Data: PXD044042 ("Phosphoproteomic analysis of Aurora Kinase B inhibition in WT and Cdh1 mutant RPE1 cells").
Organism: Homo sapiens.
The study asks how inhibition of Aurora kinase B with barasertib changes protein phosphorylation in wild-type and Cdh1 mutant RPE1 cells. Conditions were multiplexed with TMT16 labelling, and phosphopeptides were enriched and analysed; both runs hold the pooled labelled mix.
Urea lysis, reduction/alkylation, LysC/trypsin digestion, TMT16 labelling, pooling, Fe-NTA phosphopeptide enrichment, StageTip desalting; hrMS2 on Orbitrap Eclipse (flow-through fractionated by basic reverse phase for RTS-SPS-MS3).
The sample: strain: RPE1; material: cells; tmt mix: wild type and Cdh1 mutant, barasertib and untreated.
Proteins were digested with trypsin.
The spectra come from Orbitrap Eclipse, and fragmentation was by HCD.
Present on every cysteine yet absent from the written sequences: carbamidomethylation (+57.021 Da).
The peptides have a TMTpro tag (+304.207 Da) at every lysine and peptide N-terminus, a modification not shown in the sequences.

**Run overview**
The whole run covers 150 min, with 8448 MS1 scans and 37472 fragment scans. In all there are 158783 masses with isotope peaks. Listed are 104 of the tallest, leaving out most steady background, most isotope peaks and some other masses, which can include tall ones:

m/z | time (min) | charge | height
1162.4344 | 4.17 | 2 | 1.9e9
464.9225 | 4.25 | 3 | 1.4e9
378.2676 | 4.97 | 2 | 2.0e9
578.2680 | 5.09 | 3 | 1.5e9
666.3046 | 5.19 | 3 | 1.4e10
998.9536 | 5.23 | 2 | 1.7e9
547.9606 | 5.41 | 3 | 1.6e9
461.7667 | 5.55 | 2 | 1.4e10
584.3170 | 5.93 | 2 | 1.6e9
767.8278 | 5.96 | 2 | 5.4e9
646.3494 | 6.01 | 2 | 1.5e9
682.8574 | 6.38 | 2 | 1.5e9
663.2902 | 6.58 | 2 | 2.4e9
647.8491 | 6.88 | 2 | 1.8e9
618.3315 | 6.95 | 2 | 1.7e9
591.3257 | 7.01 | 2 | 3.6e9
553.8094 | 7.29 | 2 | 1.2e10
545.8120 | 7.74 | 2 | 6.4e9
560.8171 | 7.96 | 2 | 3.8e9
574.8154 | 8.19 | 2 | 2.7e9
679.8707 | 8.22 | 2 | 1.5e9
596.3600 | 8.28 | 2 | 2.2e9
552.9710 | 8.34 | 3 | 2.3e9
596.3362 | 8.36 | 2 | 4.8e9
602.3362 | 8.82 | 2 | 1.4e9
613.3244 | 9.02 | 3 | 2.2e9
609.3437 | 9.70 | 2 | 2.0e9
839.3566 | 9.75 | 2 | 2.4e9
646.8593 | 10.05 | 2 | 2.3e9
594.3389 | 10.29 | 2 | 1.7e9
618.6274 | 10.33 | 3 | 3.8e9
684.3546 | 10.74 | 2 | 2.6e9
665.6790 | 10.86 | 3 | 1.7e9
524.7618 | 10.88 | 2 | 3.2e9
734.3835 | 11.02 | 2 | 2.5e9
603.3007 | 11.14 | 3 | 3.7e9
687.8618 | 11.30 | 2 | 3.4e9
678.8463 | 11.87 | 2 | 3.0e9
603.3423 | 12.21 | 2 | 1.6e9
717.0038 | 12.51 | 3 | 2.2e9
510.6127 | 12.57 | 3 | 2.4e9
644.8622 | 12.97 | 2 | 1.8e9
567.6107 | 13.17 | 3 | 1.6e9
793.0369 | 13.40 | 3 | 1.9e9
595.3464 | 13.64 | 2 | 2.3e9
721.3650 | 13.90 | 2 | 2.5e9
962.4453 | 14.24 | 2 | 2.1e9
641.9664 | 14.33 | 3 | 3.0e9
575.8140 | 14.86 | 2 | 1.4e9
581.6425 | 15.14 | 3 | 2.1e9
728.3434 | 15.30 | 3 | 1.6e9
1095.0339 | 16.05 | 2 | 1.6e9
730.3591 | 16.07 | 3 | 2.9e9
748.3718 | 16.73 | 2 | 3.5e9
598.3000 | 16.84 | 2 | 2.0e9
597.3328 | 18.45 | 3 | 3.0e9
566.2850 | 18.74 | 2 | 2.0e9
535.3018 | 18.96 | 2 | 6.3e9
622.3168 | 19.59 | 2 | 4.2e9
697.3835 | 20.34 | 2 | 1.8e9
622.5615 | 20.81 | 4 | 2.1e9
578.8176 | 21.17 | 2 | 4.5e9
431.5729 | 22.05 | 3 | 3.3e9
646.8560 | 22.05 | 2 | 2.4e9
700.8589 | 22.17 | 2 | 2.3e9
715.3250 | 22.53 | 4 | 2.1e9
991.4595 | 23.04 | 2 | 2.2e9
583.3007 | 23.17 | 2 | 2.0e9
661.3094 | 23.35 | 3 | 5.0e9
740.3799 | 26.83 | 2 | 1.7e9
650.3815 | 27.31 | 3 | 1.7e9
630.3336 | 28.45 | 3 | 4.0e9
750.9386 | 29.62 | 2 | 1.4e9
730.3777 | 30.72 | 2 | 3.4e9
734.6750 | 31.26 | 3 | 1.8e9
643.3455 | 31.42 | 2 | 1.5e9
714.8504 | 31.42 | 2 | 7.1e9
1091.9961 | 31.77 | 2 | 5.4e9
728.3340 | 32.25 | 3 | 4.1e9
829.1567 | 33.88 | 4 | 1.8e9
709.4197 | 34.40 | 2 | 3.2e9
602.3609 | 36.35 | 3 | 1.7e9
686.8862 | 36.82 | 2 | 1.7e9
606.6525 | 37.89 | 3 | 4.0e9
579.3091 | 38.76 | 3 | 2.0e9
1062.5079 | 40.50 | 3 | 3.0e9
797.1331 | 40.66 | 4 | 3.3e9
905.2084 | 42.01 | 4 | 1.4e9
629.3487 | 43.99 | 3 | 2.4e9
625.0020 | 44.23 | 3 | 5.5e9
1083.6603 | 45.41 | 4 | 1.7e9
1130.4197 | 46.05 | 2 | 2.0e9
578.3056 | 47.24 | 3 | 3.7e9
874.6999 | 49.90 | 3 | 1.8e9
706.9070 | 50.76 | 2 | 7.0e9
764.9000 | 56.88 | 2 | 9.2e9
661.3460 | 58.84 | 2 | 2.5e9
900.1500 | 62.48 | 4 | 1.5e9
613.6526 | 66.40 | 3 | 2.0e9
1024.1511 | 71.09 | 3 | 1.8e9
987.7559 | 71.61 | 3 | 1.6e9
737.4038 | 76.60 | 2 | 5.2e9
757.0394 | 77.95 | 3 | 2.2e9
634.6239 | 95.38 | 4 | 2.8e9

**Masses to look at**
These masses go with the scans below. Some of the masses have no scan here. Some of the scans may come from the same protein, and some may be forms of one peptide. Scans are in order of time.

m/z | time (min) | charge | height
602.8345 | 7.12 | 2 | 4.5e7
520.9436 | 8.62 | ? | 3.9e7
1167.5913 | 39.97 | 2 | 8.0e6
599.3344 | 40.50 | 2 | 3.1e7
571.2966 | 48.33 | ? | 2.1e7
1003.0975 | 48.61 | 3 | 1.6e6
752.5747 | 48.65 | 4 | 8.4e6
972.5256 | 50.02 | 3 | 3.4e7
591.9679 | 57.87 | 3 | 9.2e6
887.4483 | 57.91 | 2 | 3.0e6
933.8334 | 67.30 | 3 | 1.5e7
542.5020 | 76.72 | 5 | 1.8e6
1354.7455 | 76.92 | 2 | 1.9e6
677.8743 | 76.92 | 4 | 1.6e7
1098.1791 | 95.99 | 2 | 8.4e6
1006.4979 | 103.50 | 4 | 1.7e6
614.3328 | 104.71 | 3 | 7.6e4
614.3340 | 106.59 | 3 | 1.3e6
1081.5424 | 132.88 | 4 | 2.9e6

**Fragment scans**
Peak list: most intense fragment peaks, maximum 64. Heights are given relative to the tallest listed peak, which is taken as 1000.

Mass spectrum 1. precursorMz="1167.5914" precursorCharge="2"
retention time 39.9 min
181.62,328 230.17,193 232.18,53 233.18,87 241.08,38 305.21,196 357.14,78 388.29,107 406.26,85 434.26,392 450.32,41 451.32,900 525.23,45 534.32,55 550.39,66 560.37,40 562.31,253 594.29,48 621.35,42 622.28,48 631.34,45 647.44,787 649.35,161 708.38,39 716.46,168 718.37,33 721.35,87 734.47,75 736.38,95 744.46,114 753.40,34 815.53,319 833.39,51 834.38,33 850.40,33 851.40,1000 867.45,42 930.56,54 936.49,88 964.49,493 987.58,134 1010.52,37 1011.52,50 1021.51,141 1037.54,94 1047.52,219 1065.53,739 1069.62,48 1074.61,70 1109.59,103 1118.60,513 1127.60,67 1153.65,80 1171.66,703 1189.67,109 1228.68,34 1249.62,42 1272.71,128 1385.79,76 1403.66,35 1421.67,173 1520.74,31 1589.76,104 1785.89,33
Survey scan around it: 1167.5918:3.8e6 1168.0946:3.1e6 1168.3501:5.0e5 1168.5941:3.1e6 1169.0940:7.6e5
Best hit: EQSSDLTPSGDVS(ph)PVK (0.99)
From: Microprocessor complex subunit DGCR8 (DGCR8, Q8WYQ5)
Matched peaks: 851.40 [b(5)+], 451.32 [y(1)+], 647.44 [y(3)+], 1065.53 [b(7)+], 1171.66 [y(9)-H3PO4+], 1118.60 [precursor-H3PO4++], 964.49 [b(6)+], 434.26 [b(1)+], 815.53 [y(5)-H3PO4+], 562.31 [b(2)+], 1047.52 [b(7)-H2O+], 305.21 [intact tag], 1421.67 [b(11)+], 716.46 [y(4)-H3PO4+], 649.35 [b(3)+], 987.58 [y(7)-H3PO4+], 1272.71 [y(10)-H3PO4+], 1589.76 [b(13)-H3PO4+], 736.38 [b(4)+], 1037.54 [a(7)+], 936.49 [a(6)+], 406.26 [a(1)+], 357.14 [internal PSGD], 1385.79 [y(11)-H3PO4+], 1074.61 [y(8)-H3PO4+], 550.39 [y(2)+], 534.32 [a(2)+], 930.56 [y(6)-H3PO4+], 833.39 [b(5)-H2O+], 631.34 [b(3)-H2O+], 621.35 [a(3)+], 1249.62 [b(9)+], 708.38 [a(4)+], 1010.52 [y(6)-H2O+], 1403.66 [b(11)-H2O+], 1785.89 [b(15)-H3PO4+], 718.37 [b(4)-H2O+], 834.38 [b(5)-NH3+], 1520.74 [b(12)+]

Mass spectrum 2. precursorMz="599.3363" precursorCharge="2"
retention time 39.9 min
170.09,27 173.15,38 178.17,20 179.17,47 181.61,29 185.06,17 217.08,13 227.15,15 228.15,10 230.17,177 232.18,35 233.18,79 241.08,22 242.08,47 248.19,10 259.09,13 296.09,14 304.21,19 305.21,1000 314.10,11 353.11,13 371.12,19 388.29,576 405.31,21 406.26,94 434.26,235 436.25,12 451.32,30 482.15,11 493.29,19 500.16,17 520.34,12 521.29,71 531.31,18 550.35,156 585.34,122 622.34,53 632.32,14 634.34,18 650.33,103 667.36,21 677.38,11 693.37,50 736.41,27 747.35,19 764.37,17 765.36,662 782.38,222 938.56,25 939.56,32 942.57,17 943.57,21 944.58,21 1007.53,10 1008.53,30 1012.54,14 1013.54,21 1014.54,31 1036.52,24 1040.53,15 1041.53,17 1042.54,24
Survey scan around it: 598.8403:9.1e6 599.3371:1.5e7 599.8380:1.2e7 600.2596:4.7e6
Best hit: no confident match

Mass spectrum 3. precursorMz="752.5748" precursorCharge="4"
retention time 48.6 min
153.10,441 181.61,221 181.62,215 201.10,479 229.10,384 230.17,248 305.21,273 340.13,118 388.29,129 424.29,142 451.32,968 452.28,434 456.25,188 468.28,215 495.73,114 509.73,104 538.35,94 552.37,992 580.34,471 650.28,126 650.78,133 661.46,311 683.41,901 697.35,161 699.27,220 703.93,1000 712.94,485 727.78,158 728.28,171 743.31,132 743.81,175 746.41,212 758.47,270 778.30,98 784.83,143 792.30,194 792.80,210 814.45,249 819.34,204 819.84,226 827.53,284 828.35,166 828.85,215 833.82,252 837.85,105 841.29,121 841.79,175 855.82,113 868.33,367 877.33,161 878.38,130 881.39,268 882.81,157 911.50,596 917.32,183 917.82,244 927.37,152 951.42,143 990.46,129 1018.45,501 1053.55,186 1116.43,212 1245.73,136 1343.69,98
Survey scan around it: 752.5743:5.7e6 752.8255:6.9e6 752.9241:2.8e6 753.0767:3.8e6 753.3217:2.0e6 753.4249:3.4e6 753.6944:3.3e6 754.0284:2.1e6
Best hit: YGGDS(ph)DHPS(ph)DGETSVQPMMTK (0.99)
From: Microprocessor complex subunit DGCR8 (DGCR8, Q8WYQ5)
Matched peaks: 552.37 [y(2)+], 451.32 [y(1)+], 683.41 [y(3)+], 911.50 [y(5)+], 1018.45 [b(7)-H3PO4+], 305.21 [intact tag], 881.39 [b(6)-H3PO4+], 814.45 [y(4)+], 699.27 [b(10)-H3PO4++], 468.28 [b(1)+], 1116.43 [b(7)+], 792.80 [b(12)-H3PO4++ M+1], 792.30 [b(12)-H3PO4++], 456.25 [y(5)++], 841.79 [b(12)++ M+1], 728.28 [b(11)-H3PO4++ M+1], 697.35 [b(4)+], 727.78 [b(11)-H3PO4++], 882.81 [b(13)-H2O++], 841.29 [b(12)++], 509.73 [b(7)-H3PO4++]

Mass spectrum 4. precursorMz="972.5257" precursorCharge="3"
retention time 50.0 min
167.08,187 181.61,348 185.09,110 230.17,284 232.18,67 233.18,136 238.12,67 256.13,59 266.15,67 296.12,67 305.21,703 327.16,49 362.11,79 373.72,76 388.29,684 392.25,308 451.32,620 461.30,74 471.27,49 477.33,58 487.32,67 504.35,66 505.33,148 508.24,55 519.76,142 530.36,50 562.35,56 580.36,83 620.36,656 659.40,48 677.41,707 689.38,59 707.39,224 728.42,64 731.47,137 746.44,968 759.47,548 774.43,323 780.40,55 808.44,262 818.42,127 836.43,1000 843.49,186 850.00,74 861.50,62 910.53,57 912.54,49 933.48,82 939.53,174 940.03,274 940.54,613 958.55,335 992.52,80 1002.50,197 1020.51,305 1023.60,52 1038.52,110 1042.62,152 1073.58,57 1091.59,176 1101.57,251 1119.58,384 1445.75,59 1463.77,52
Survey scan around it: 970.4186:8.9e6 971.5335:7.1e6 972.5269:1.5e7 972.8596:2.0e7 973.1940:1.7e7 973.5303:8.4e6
Best hit: SLDSEPSVPSAAKPPS(ph)PEK (0.99)
From: Pogo transposable element with ZNF domain (POGZ, Q7Z3K3)
Matched peaks: 836.43 [b(5)+], 746.44 [y(4)-H3PO4+], 677.41 [y(3)+], 305.21 [intact tag], 620.36 [b(3)+], 451.32 [y(1)+], 940.54 [y(6)-H3PO4+], 759.47 [internal PSAAK], 1119.58 [b(8)+], 392.25 [b(1)+], 1020.51 [b(7)+], 940.03 [b(13)++ M+1], 808.44 [a(5)+], 1101.57 [b(8)-H2O+], 707.39 [b(4)+], 1002.50 [b(7)-H2O+], 167.08 [internal PS-H2O], 843.49 [y(5)-H3PO4+], 1091.59 [a(8)+], 939.53 [b(13)++], 505.33 [b(2)+], 519.76 [y(6)++], 818.42 [b(5)-H2O+], 185.09 [internal PS], 1038.52 [y(6)+], 580.36 [y(2)+], 933.48 [b(6)+], 992.52 [a(7)+], 362.11 [internal PPS(ph)], 373.72 [y(4)-H3PO4++], 850.00 [y(11)-H3PO4++], 238.12 [internal PSA-H2O], 487.32 [b(2)-H2O+], 504.35 [internal AK], 1445.75 [b(12)+], 256.13 [internal PSA], 689.38 [b(4)-H2O+], 477.33 [a(2)+], 562.35 [y(2)-H2O+], 530.36 [internal KP], 327.16 [internal PSAA], 659.40 [y(3)-H2O+]

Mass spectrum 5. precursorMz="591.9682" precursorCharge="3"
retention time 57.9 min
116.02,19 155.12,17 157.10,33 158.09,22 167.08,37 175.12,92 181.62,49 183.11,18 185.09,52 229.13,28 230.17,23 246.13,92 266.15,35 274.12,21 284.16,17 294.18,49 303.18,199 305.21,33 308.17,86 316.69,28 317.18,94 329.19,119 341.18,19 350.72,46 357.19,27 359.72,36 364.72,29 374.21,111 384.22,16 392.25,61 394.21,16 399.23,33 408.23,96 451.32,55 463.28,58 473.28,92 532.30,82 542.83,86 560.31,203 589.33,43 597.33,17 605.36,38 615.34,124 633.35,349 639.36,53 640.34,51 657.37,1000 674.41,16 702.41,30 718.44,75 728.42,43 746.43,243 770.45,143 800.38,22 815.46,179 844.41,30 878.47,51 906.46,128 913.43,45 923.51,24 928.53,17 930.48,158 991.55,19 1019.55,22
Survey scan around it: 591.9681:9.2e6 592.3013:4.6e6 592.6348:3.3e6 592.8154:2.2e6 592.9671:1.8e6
Best hit: SAS(ph)TLCLPSVGAAR (0.90); alternatively SAST(ph)LCLPSVGAAR (0.10)
Localization is not certain.
From: Putative rhophilin-2-like protein RHPN2P1 (RHPN2P1, A8MT19) (or a close relative)
Matched peaks for the leading candidate: 657.37 [y(7)+], 633.35 [b(4)-H3PO4+], 746.43 [b(5)-H3PO4+], 560.31 [y(6)+], 930.48 [y(9)+], 770.45 [y(8)+], 906.46 [b(6)-H3PO4+], 329.19 [y(7)++], 374.21 [y(4)+], 175.12 [y(1)+], 246.13 [internal LC-CO], 473.28 [y(5)+], 532.30 [b(3)-H3PO4+], 392.25 [b(1)+], 463.28 [b(2)+], 639.36 [y(7)-H2O+], 185.09 [internal PS], 640.34 [y(7)-NH3+], 167.08 [internal PS-H2O], 266.15 [internal PSV-H2O], 305.21 [intact tag], 157.10 [internal VG], 844.41 [b(5)+], 229.13 [y(2)-NH3+], 357.19 [y(4)-NH3+], 158.09 [y(1)-NH3+], 1019.55 [b(7)-H3PO4+], 274.12 [internal LC], 341.18 [internal PSVG], 284.16 [internal PSV]

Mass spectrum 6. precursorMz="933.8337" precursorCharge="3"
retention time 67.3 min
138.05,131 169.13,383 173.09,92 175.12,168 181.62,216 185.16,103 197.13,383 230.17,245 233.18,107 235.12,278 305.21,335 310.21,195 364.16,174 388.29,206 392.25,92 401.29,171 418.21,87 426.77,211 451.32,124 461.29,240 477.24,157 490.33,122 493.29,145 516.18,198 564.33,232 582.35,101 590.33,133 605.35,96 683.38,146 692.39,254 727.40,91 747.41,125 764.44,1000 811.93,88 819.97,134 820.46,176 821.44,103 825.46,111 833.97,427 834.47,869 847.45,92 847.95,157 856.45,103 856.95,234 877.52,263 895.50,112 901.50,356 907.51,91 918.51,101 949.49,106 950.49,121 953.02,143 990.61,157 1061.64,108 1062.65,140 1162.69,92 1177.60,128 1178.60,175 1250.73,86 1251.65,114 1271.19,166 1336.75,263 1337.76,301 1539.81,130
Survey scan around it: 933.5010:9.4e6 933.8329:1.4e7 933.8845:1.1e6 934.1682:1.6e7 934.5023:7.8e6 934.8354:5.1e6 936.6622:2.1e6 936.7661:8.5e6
Best hit: KDS(ph)LESDSSTAIIPHELIR (0.99)
From: Suppressor of fused homolog (SUFU, Q9UMX1)
Matched peaks: 764.44 [y(6)+], 305.21 [intact tag], 1337.76 [y(12)+ M+1], 877.52 [y(7)+], 1336.75 [y(12)+], 461.29 [b(3)-H3PO4++], 426.77 [b(2)++], 364.16 [internal PHE], 401.29 [y(3)+], 175.12 [y(1)+], 990.61 [y(8)+], 477.24 [internal IPHE], 683.38 [b(7)-H3PO4++], 1062.65 [y(9)+ M+1], 590.33 [internal PHELI], 1539.81 [b(9)-H3PO4+], 747.41 [y(6)-NH3+], 1061.64 [y(9)+], 856.45 [b(11)-H3PO4++], 582.35 [b(5)-H3PO4++], 1162.69 [y(10)+], 1250.73 [b(6)-H3PO4+]

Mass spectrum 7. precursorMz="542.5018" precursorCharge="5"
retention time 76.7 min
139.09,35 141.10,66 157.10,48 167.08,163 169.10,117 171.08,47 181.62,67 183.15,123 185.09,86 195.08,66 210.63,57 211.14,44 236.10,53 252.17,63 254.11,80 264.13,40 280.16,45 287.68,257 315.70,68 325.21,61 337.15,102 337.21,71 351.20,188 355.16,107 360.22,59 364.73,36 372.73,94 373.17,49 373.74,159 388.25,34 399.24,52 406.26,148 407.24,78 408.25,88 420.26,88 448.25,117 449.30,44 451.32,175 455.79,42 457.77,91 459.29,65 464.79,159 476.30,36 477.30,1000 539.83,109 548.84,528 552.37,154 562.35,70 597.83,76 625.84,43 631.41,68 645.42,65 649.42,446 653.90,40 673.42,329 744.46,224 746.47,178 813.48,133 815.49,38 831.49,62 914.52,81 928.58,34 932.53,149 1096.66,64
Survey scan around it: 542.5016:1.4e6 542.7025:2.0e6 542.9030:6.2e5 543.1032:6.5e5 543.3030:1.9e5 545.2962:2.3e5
Best hit: TAPVASTPSSTPIPALS(ph)PPTK (0.99)
From: Pogo transposable element with ZNF domain (POGZ, Q7Z3K3)
Matched peaks: 477.30 [b(2)+], 548.84 [y(8)-H3PO4++], 649.42 [y(3)+], 673.42 [b(4)+], 744.46 [b(5)+], 746.47 [y(4)+], 451.32 [y(1)+], 167.08 [internal PS-H2O], 373.74 [y(4)++], 464.79 [y(6)-H3PO4++], 552.37 [y(2)+], 932.53 [b(7)+], 406.26 [b(1)+], 813.48 [b(6)-H2O+], 183.15 [internal PI-CO], 169.10 [internal AP], 408.25 [y(5)-H3PO4++], 185.09 [internal PS], 914.52 [b(7)-H2O+], 597.83 [y(8)++], 631.41 [y(3)-H2O+], 141.10 [internal AP-CO], 459.29 [b(2)-H2O+], 645.42 [a(4)+], 1096.66 [y(8)-H3PO4+], 831.49 [b(6)+], 325.21 [y(3)++], 373.17 [internal STPS], 157.10 [internal PS-CO], 449.30 [a(2)+], 211.14 [internal PI], 653.90 [y(10)-H3PO4++], 815.49 [y(5)-H3PO4+], 364.73 [y(4)-H2O++], 928.58 [y(6)-H3PO4+]

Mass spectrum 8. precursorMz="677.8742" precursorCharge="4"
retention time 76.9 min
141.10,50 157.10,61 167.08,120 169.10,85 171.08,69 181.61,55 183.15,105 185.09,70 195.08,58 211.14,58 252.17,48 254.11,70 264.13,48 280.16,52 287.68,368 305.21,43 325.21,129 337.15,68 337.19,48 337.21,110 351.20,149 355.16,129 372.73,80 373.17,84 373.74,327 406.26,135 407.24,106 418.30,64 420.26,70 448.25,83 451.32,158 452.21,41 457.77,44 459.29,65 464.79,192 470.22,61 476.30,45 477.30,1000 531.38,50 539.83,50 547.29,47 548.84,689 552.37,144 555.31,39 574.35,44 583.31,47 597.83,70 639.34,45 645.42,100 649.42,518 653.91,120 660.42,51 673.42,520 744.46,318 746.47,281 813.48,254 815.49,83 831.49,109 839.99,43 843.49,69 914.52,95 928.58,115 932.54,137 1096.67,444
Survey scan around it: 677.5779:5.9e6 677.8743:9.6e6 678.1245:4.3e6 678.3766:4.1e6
The same neutral mass as scan 7, in a different charge state and at about the same time. Shared peaks include scan 7's b(7)+, y(1)+, y(2)+, y(3)+, y(3)++, y(4)+, y(4)++ and y(8)++.
Best hit: TAPVASTPSSTPIPALS(ph)PPTK (0.99)
From: Pogo transposable element with ZNF domain (POGZ, Q7Z3K3)
Matched peaks: 477.30 [b(2)+], 548.84 [y(8)-H3PO4++], 673.42 [b(4)+], 649.42 [y(3)+], 1096.67 [y(8)-H3PO4+], 373.74 [y(4)++], 744.46 [b(5)+], 746.47 [y(4)+], 813.48 [b(6)-H2O+], 464.79 [y(6)-H3PO4++], 451.32 [y(1)+], 552.37 [y(2)+], 932.54 [b(7)+], 406.26 [b(1)+], 325.21 [y(3)++], 167.08 [internal PS-H2O], 653.91 [y(10)-H3PO4++], 928.58 [y(6)-H3PO4+], 831.49 [b(6)+], 183.15 [internal PI-CO], 645.42 [a(4)+], 914.52 [b(7)-H2O+], 169.10 [internal AP], 373.17 [internal STPS], 815.49 [y(5)-H3PO4+], 185.09 [internal PS], 597.83 [y(8)++], 459.29 [b(2)-H2O+], 470.22 [internal PSSTP], 157.10 [internal PS-CO], 211.14 [internal PI], 141.10 [internal AP-CO], 583.31 [internal PSSTPI], 574.35 [b(3)+], 839.99 [y(14)-H3PO4++], 305.21 [intact tag]

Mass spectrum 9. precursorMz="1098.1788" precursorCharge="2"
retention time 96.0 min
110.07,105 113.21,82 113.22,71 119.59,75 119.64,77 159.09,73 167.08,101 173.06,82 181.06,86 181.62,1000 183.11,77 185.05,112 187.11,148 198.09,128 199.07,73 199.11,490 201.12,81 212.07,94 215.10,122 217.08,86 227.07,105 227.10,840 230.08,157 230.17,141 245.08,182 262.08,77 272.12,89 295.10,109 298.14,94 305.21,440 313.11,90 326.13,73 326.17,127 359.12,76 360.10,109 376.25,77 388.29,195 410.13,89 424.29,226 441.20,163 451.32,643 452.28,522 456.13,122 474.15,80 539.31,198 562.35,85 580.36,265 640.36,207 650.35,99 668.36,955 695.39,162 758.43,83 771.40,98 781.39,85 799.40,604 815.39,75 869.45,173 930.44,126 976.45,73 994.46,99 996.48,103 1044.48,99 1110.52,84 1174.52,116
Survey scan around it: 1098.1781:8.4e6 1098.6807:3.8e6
Best hit: unassigned

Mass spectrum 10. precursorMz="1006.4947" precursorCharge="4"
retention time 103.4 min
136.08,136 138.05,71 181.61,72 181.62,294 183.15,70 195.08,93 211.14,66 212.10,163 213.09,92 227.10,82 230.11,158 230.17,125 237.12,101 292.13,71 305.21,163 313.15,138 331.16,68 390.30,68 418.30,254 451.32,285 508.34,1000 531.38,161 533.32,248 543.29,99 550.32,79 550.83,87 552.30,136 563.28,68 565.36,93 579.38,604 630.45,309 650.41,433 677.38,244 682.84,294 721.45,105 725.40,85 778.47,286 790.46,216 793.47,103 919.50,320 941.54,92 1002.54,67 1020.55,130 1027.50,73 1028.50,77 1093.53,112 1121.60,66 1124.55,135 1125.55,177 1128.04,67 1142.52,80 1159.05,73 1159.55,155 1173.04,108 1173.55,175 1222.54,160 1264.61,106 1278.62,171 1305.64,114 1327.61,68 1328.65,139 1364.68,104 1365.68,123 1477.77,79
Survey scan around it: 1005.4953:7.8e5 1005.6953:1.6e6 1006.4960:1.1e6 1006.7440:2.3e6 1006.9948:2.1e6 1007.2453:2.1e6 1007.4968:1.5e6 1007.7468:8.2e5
Best hit: LDGSLETTNEILDSAS(ph)HDCPLVTQTYGAAAGK (0.50); alternatively LDGSLETTNEILDS(ph)ASHDCPLVTQTYGAAAGK (0.35); alternatively LDGSLETTNEILDSASHDCPLVT(ph)QTYGAAAGK (0.05); alternatively LDGSLETTNEILDSASHDCPLVTQT(ph)YGAAAGK (0.05)
Localization is not certain.
From: WD repeat domain phosphoinositide-interacting protein 2 (WIPI2, Q9Y4P8)
Matched peaks for the leading candidate: 508.34 [y(2)+], 579.38 [y(3)+], 650.41 [y(4)+], 919.50 [b(6)+], 778.47 [y(6)+], 451.32 [y(1)+], 418.30 [b(1)+], 533.32 [b(2)+], 677.38 [b(4)+], 790.46 [b(5)+], 1173.55 [b(19)-H3PO4++ M+1], 212.10 [internal TQ-H2O], 305.21 [intact tag], 230.11 [internal TQ], 1159.55 [y(19)++], 313.15 [internal TQT-H2O], 136.08 [imm. Y], 1020.55 [b(7)+], 1365.68 [b(10)+ M+1], 1173.04 [b(19)-H3PO4++], 721.45 [y(5)+], 1364.68 [b(10)+], 941.54 [y(7)+], 1477.77 [b(11)+], 292.13 [internal YGA], 183.15 [internal PL-CO], 331.16 [internal TQT], 390.30 [a(1)+], 1002.54 [b(7)-H2O+], 1121.60 [b(8)+], 211.14 [internal PL]

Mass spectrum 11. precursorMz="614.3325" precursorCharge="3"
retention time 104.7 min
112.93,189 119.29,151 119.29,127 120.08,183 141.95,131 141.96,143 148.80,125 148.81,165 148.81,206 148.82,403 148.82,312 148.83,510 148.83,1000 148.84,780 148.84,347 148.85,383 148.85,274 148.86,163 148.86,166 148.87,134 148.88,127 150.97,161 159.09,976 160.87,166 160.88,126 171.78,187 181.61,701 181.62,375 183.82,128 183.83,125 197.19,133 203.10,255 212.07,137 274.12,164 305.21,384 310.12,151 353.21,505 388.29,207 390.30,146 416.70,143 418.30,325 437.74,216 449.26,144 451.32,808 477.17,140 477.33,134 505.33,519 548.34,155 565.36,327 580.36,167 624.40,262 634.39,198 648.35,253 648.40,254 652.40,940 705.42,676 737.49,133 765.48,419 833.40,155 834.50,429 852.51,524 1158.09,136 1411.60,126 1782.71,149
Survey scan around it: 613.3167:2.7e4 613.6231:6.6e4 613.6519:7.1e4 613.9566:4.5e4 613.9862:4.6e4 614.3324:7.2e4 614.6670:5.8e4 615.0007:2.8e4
Best hit: LSFLSWGT(ph)NK (0.99)
From: Putative rhophilin-2-like protein RHPN2P1 (RHPN2P1, A8MT19) (or a close relative)
Matched peaks: 159.09 [imm. W], 652.40 [b(3)+], 451.32 [y(1)+], 705.42 [y(4)-H3PO4+], 852.51 [b(5)+], 505.33 [b(2)+], 353.21 [y(4)-H3PO4++], 834.50 [b(5)-H2O+], 765.48 [b(4)+], 305.21 [intact tag], 565.36 [y(2)+], 418.30 [b(1)+], 624.40 [a(3)+], 648.40 [y(3)-H3PO4+], 634.39 [b(3)-H2O+], 120.08 [imm. F], 274.12 [internal SW], 548.34 [y(2)-NH3+], 390.30 [a(1)+], 477.33 [a(2)+], 737.49 [a(4)+]

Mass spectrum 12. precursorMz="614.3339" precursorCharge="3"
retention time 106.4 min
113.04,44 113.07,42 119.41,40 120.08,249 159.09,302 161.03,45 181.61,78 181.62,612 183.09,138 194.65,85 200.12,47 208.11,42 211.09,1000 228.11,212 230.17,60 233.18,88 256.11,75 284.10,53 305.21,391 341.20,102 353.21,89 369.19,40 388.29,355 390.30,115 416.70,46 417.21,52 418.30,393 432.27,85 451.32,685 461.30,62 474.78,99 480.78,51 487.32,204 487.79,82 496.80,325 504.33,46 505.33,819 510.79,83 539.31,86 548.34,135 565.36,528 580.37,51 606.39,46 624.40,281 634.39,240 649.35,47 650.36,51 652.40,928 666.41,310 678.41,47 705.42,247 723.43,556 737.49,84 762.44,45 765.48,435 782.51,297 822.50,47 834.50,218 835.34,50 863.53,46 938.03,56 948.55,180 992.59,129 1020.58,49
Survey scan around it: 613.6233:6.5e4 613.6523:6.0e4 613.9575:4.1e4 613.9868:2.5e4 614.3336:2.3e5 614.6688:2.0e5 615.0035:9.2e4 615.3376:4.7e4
The same precursor as scan 11, but 2 min later. A modification may sit on another residue here, which would move the fragments between the two sites. The peaks in common include scan 11's b(1)+, b(2)+, b(3)+, b(4)+, y(1)+ and y(2)+.
Best hit: LSFLS(ph)WGTNK (0.99)
From: Putative rhophilin-2-like protein RHPN2P1 (RHPN2P1, A8MT19) (or a close relative)
Matched peaks: 652.40 [b(3)+], 505.33 [b(2)+], 451.32 [y(1)+], 723.43 [y(4)+], 565.36 [y(2)+], 765.48 [b(4)+], 418.30 [b(1)+], 305.21 [intact tag], 666.41 [y(3)+], 159.09 [imm. W], 624.40 [a(3)+], 120.08 [imm. F], 705.42 [y(4)-H2O+], 634.39 [b(3)-H2O+], 834.50 [b(5)-H3PO4+], 487.32 [b(2)-H2O+], 548.34 [y(2)-NH3+], 390.30 [a(1)+], 353.21 [y(4)-H2O++], 737.49 [a(4)+], 1020.58 [b(6)-H3PO4+]

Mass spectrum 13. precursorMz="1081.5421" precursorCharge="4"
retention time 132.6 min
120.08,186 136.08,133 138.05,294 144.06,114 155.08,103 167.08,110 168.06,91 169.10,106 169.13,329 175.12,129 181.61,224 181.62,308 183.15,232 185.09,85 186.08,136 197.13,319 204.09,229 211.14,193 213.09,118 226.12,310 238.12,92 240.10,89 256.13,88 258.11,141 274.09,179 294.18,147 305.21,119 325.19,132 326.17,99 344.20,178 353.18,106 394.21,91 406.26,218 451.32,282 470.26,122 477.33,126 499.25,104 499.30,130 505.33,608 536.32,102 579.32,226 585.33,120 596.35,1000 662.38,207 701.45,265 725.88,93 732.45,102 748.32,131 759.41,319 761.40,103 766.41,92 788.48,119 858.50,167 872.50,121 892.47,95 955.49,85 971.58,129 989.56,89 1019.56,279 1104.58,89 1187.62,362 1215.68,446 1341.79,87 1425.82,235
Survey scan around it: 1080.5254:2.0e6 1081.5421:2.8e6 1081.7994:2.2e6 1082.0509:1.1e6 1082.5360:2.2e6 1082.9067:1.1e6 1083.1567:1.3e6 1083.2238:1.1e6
Best hit: TVPVSSNDT(ph)PPSALQEAAPLTSSM(ox)DPLPVFLYPPVQR isolated at M+1 (0.80); alternatively TVPVSSNDTPPS(ph)ALQEAAPLTSSM(ox)DPLPVFLYPPVQR isolated at M+1 (0.05)
Localization is not certain.
From: Pogo transposable element with ZNF domain (POGZ, Q7Z3K3)
Matched peaks for the leading candidate: 596.35 [y(5)+], 505.33 [b(2)+], 1215.68 [y(10)+], 1187.62 [b(9)-H3PO4+], 169.13 [internal VP-CO], 759.41 [y(6)+], 197.13 [internal VP], 1019.56 [y(8)+], 701.45 [b(4)+], 1425.82 [y(12)+], 183.15 [internal PL-CO], 579.32 [y(5)-NH3+], 406.26 [b(1)+], 211.14 [internal PL], 120.08 [imm. F], 344.20 [internal PVF], 294.18 [internal PPV], 258.11 [internal QE], 136.08 [imm. Y], 325.19 [internal PVQ], 499.30 [y(4)+], 175.12 [y(1)+], 477.33 [a(2)+], 872.50 [y(7)+], 305.21 [intact tag], 788.48 [b(5)+], 213.09 [internal DP], 167.08 [internal PS-H2O], 169.10 [internal AP], 353.18 [internal PPSA], 326.17 [internal DPL], 238.12 [internal PSA-H2O], 1104.58 [b(8)+], 240.10 [internal QE-H2O], 989.56 [b(7)+], 256.13 [internal PSA], 185.09 [internal PS]

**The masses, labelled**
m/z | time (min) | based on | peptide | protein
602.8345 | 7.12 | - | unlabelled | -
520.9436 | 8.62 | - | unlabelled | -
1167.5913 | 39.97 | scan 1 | EQSSDLTPSGDVS(ph)PVK | DGCR8
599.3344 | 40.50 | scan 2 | unlabelled | -
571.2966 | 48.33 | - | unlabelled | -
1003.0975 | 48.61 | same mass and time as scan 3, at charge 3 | YGGDS(ph)DHPS(ph)DGETSVQPMMTK | DGCR8
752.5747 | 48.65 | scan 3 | YGGDS(ph)DHPS(ph)DGETSVQPMMTK | DGCR8
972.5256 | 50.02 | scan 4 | SLDSEPSVPSAAKPPS(ph)PEK | POGZ
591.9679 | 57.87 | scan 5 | SAS(ph)TLCLPSVGAAR (site uncertain) | RHPN2P1 (or a close relative)
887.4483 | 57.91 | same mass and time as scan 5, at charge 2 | SAS(ph)TLCLPSVGAAR (site uncertain) | RHPN2P1 (or a close relative)
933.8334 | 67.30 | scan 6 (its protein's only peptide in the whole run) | KDS(ph)LESDSSTAIIPHELIR | SUFU (rests on one peptide)
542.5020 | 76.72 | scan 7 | TAPVASTPSSTPIPALS(ph)PPTK | POGZ
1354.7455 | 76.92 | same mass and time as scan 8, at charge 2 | TAPVASTPSSTPIPALS(ph)PPTK | POGZ
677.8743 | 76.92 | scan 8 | TAPVASTPSSTPIPALS(ph)PPTK | POGZ
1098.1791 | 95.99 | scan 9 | unlabelled | -
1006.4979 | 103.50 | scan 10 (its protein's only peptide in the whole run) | LDGSLETTNEILDSAS(ph)HDCPLVTQTYGAAAGK (site uncertain) | WIPI2 (rests on one peptide)
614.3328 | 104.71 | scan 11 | LSFLSWGT(ph)NK | RHPN2P1 (or a close relative)
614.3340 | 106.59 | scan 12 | LSFLS(ph)WGTNK | RHPN2P1 (or a close relative)
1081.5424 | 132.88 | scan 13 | TVPVSSNDT(ph)PPSALQEAAPLTSSM(ox)DPLPVFLYPPVQR isolated at M+1 (site uncertain) | POGZ

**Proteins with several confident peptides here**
- Scans 1 and 3: 2 peptides of Microprocessor complex subunit DGCR8 (DGCR8, Q8WYQ5). These scans cover residues 267-287 and 365-380 of its 773 residues.
- Scans 4, 7, 8 and 13: 3 peptides of Pogo transposable element with ZNF domain (POGZ, Q7Z3K3). These scans cover residues 410-449 and 699-735 of its 1410 residues.
- Scans 5, 11 and 12: 2 peptides of Putative rhophilin-2-like protein RHPN2P1 (RHPN2P1, A8MT19). These scans cover residues 535-544 and 549-562 of its 583 residues. Each could also come from a close relative.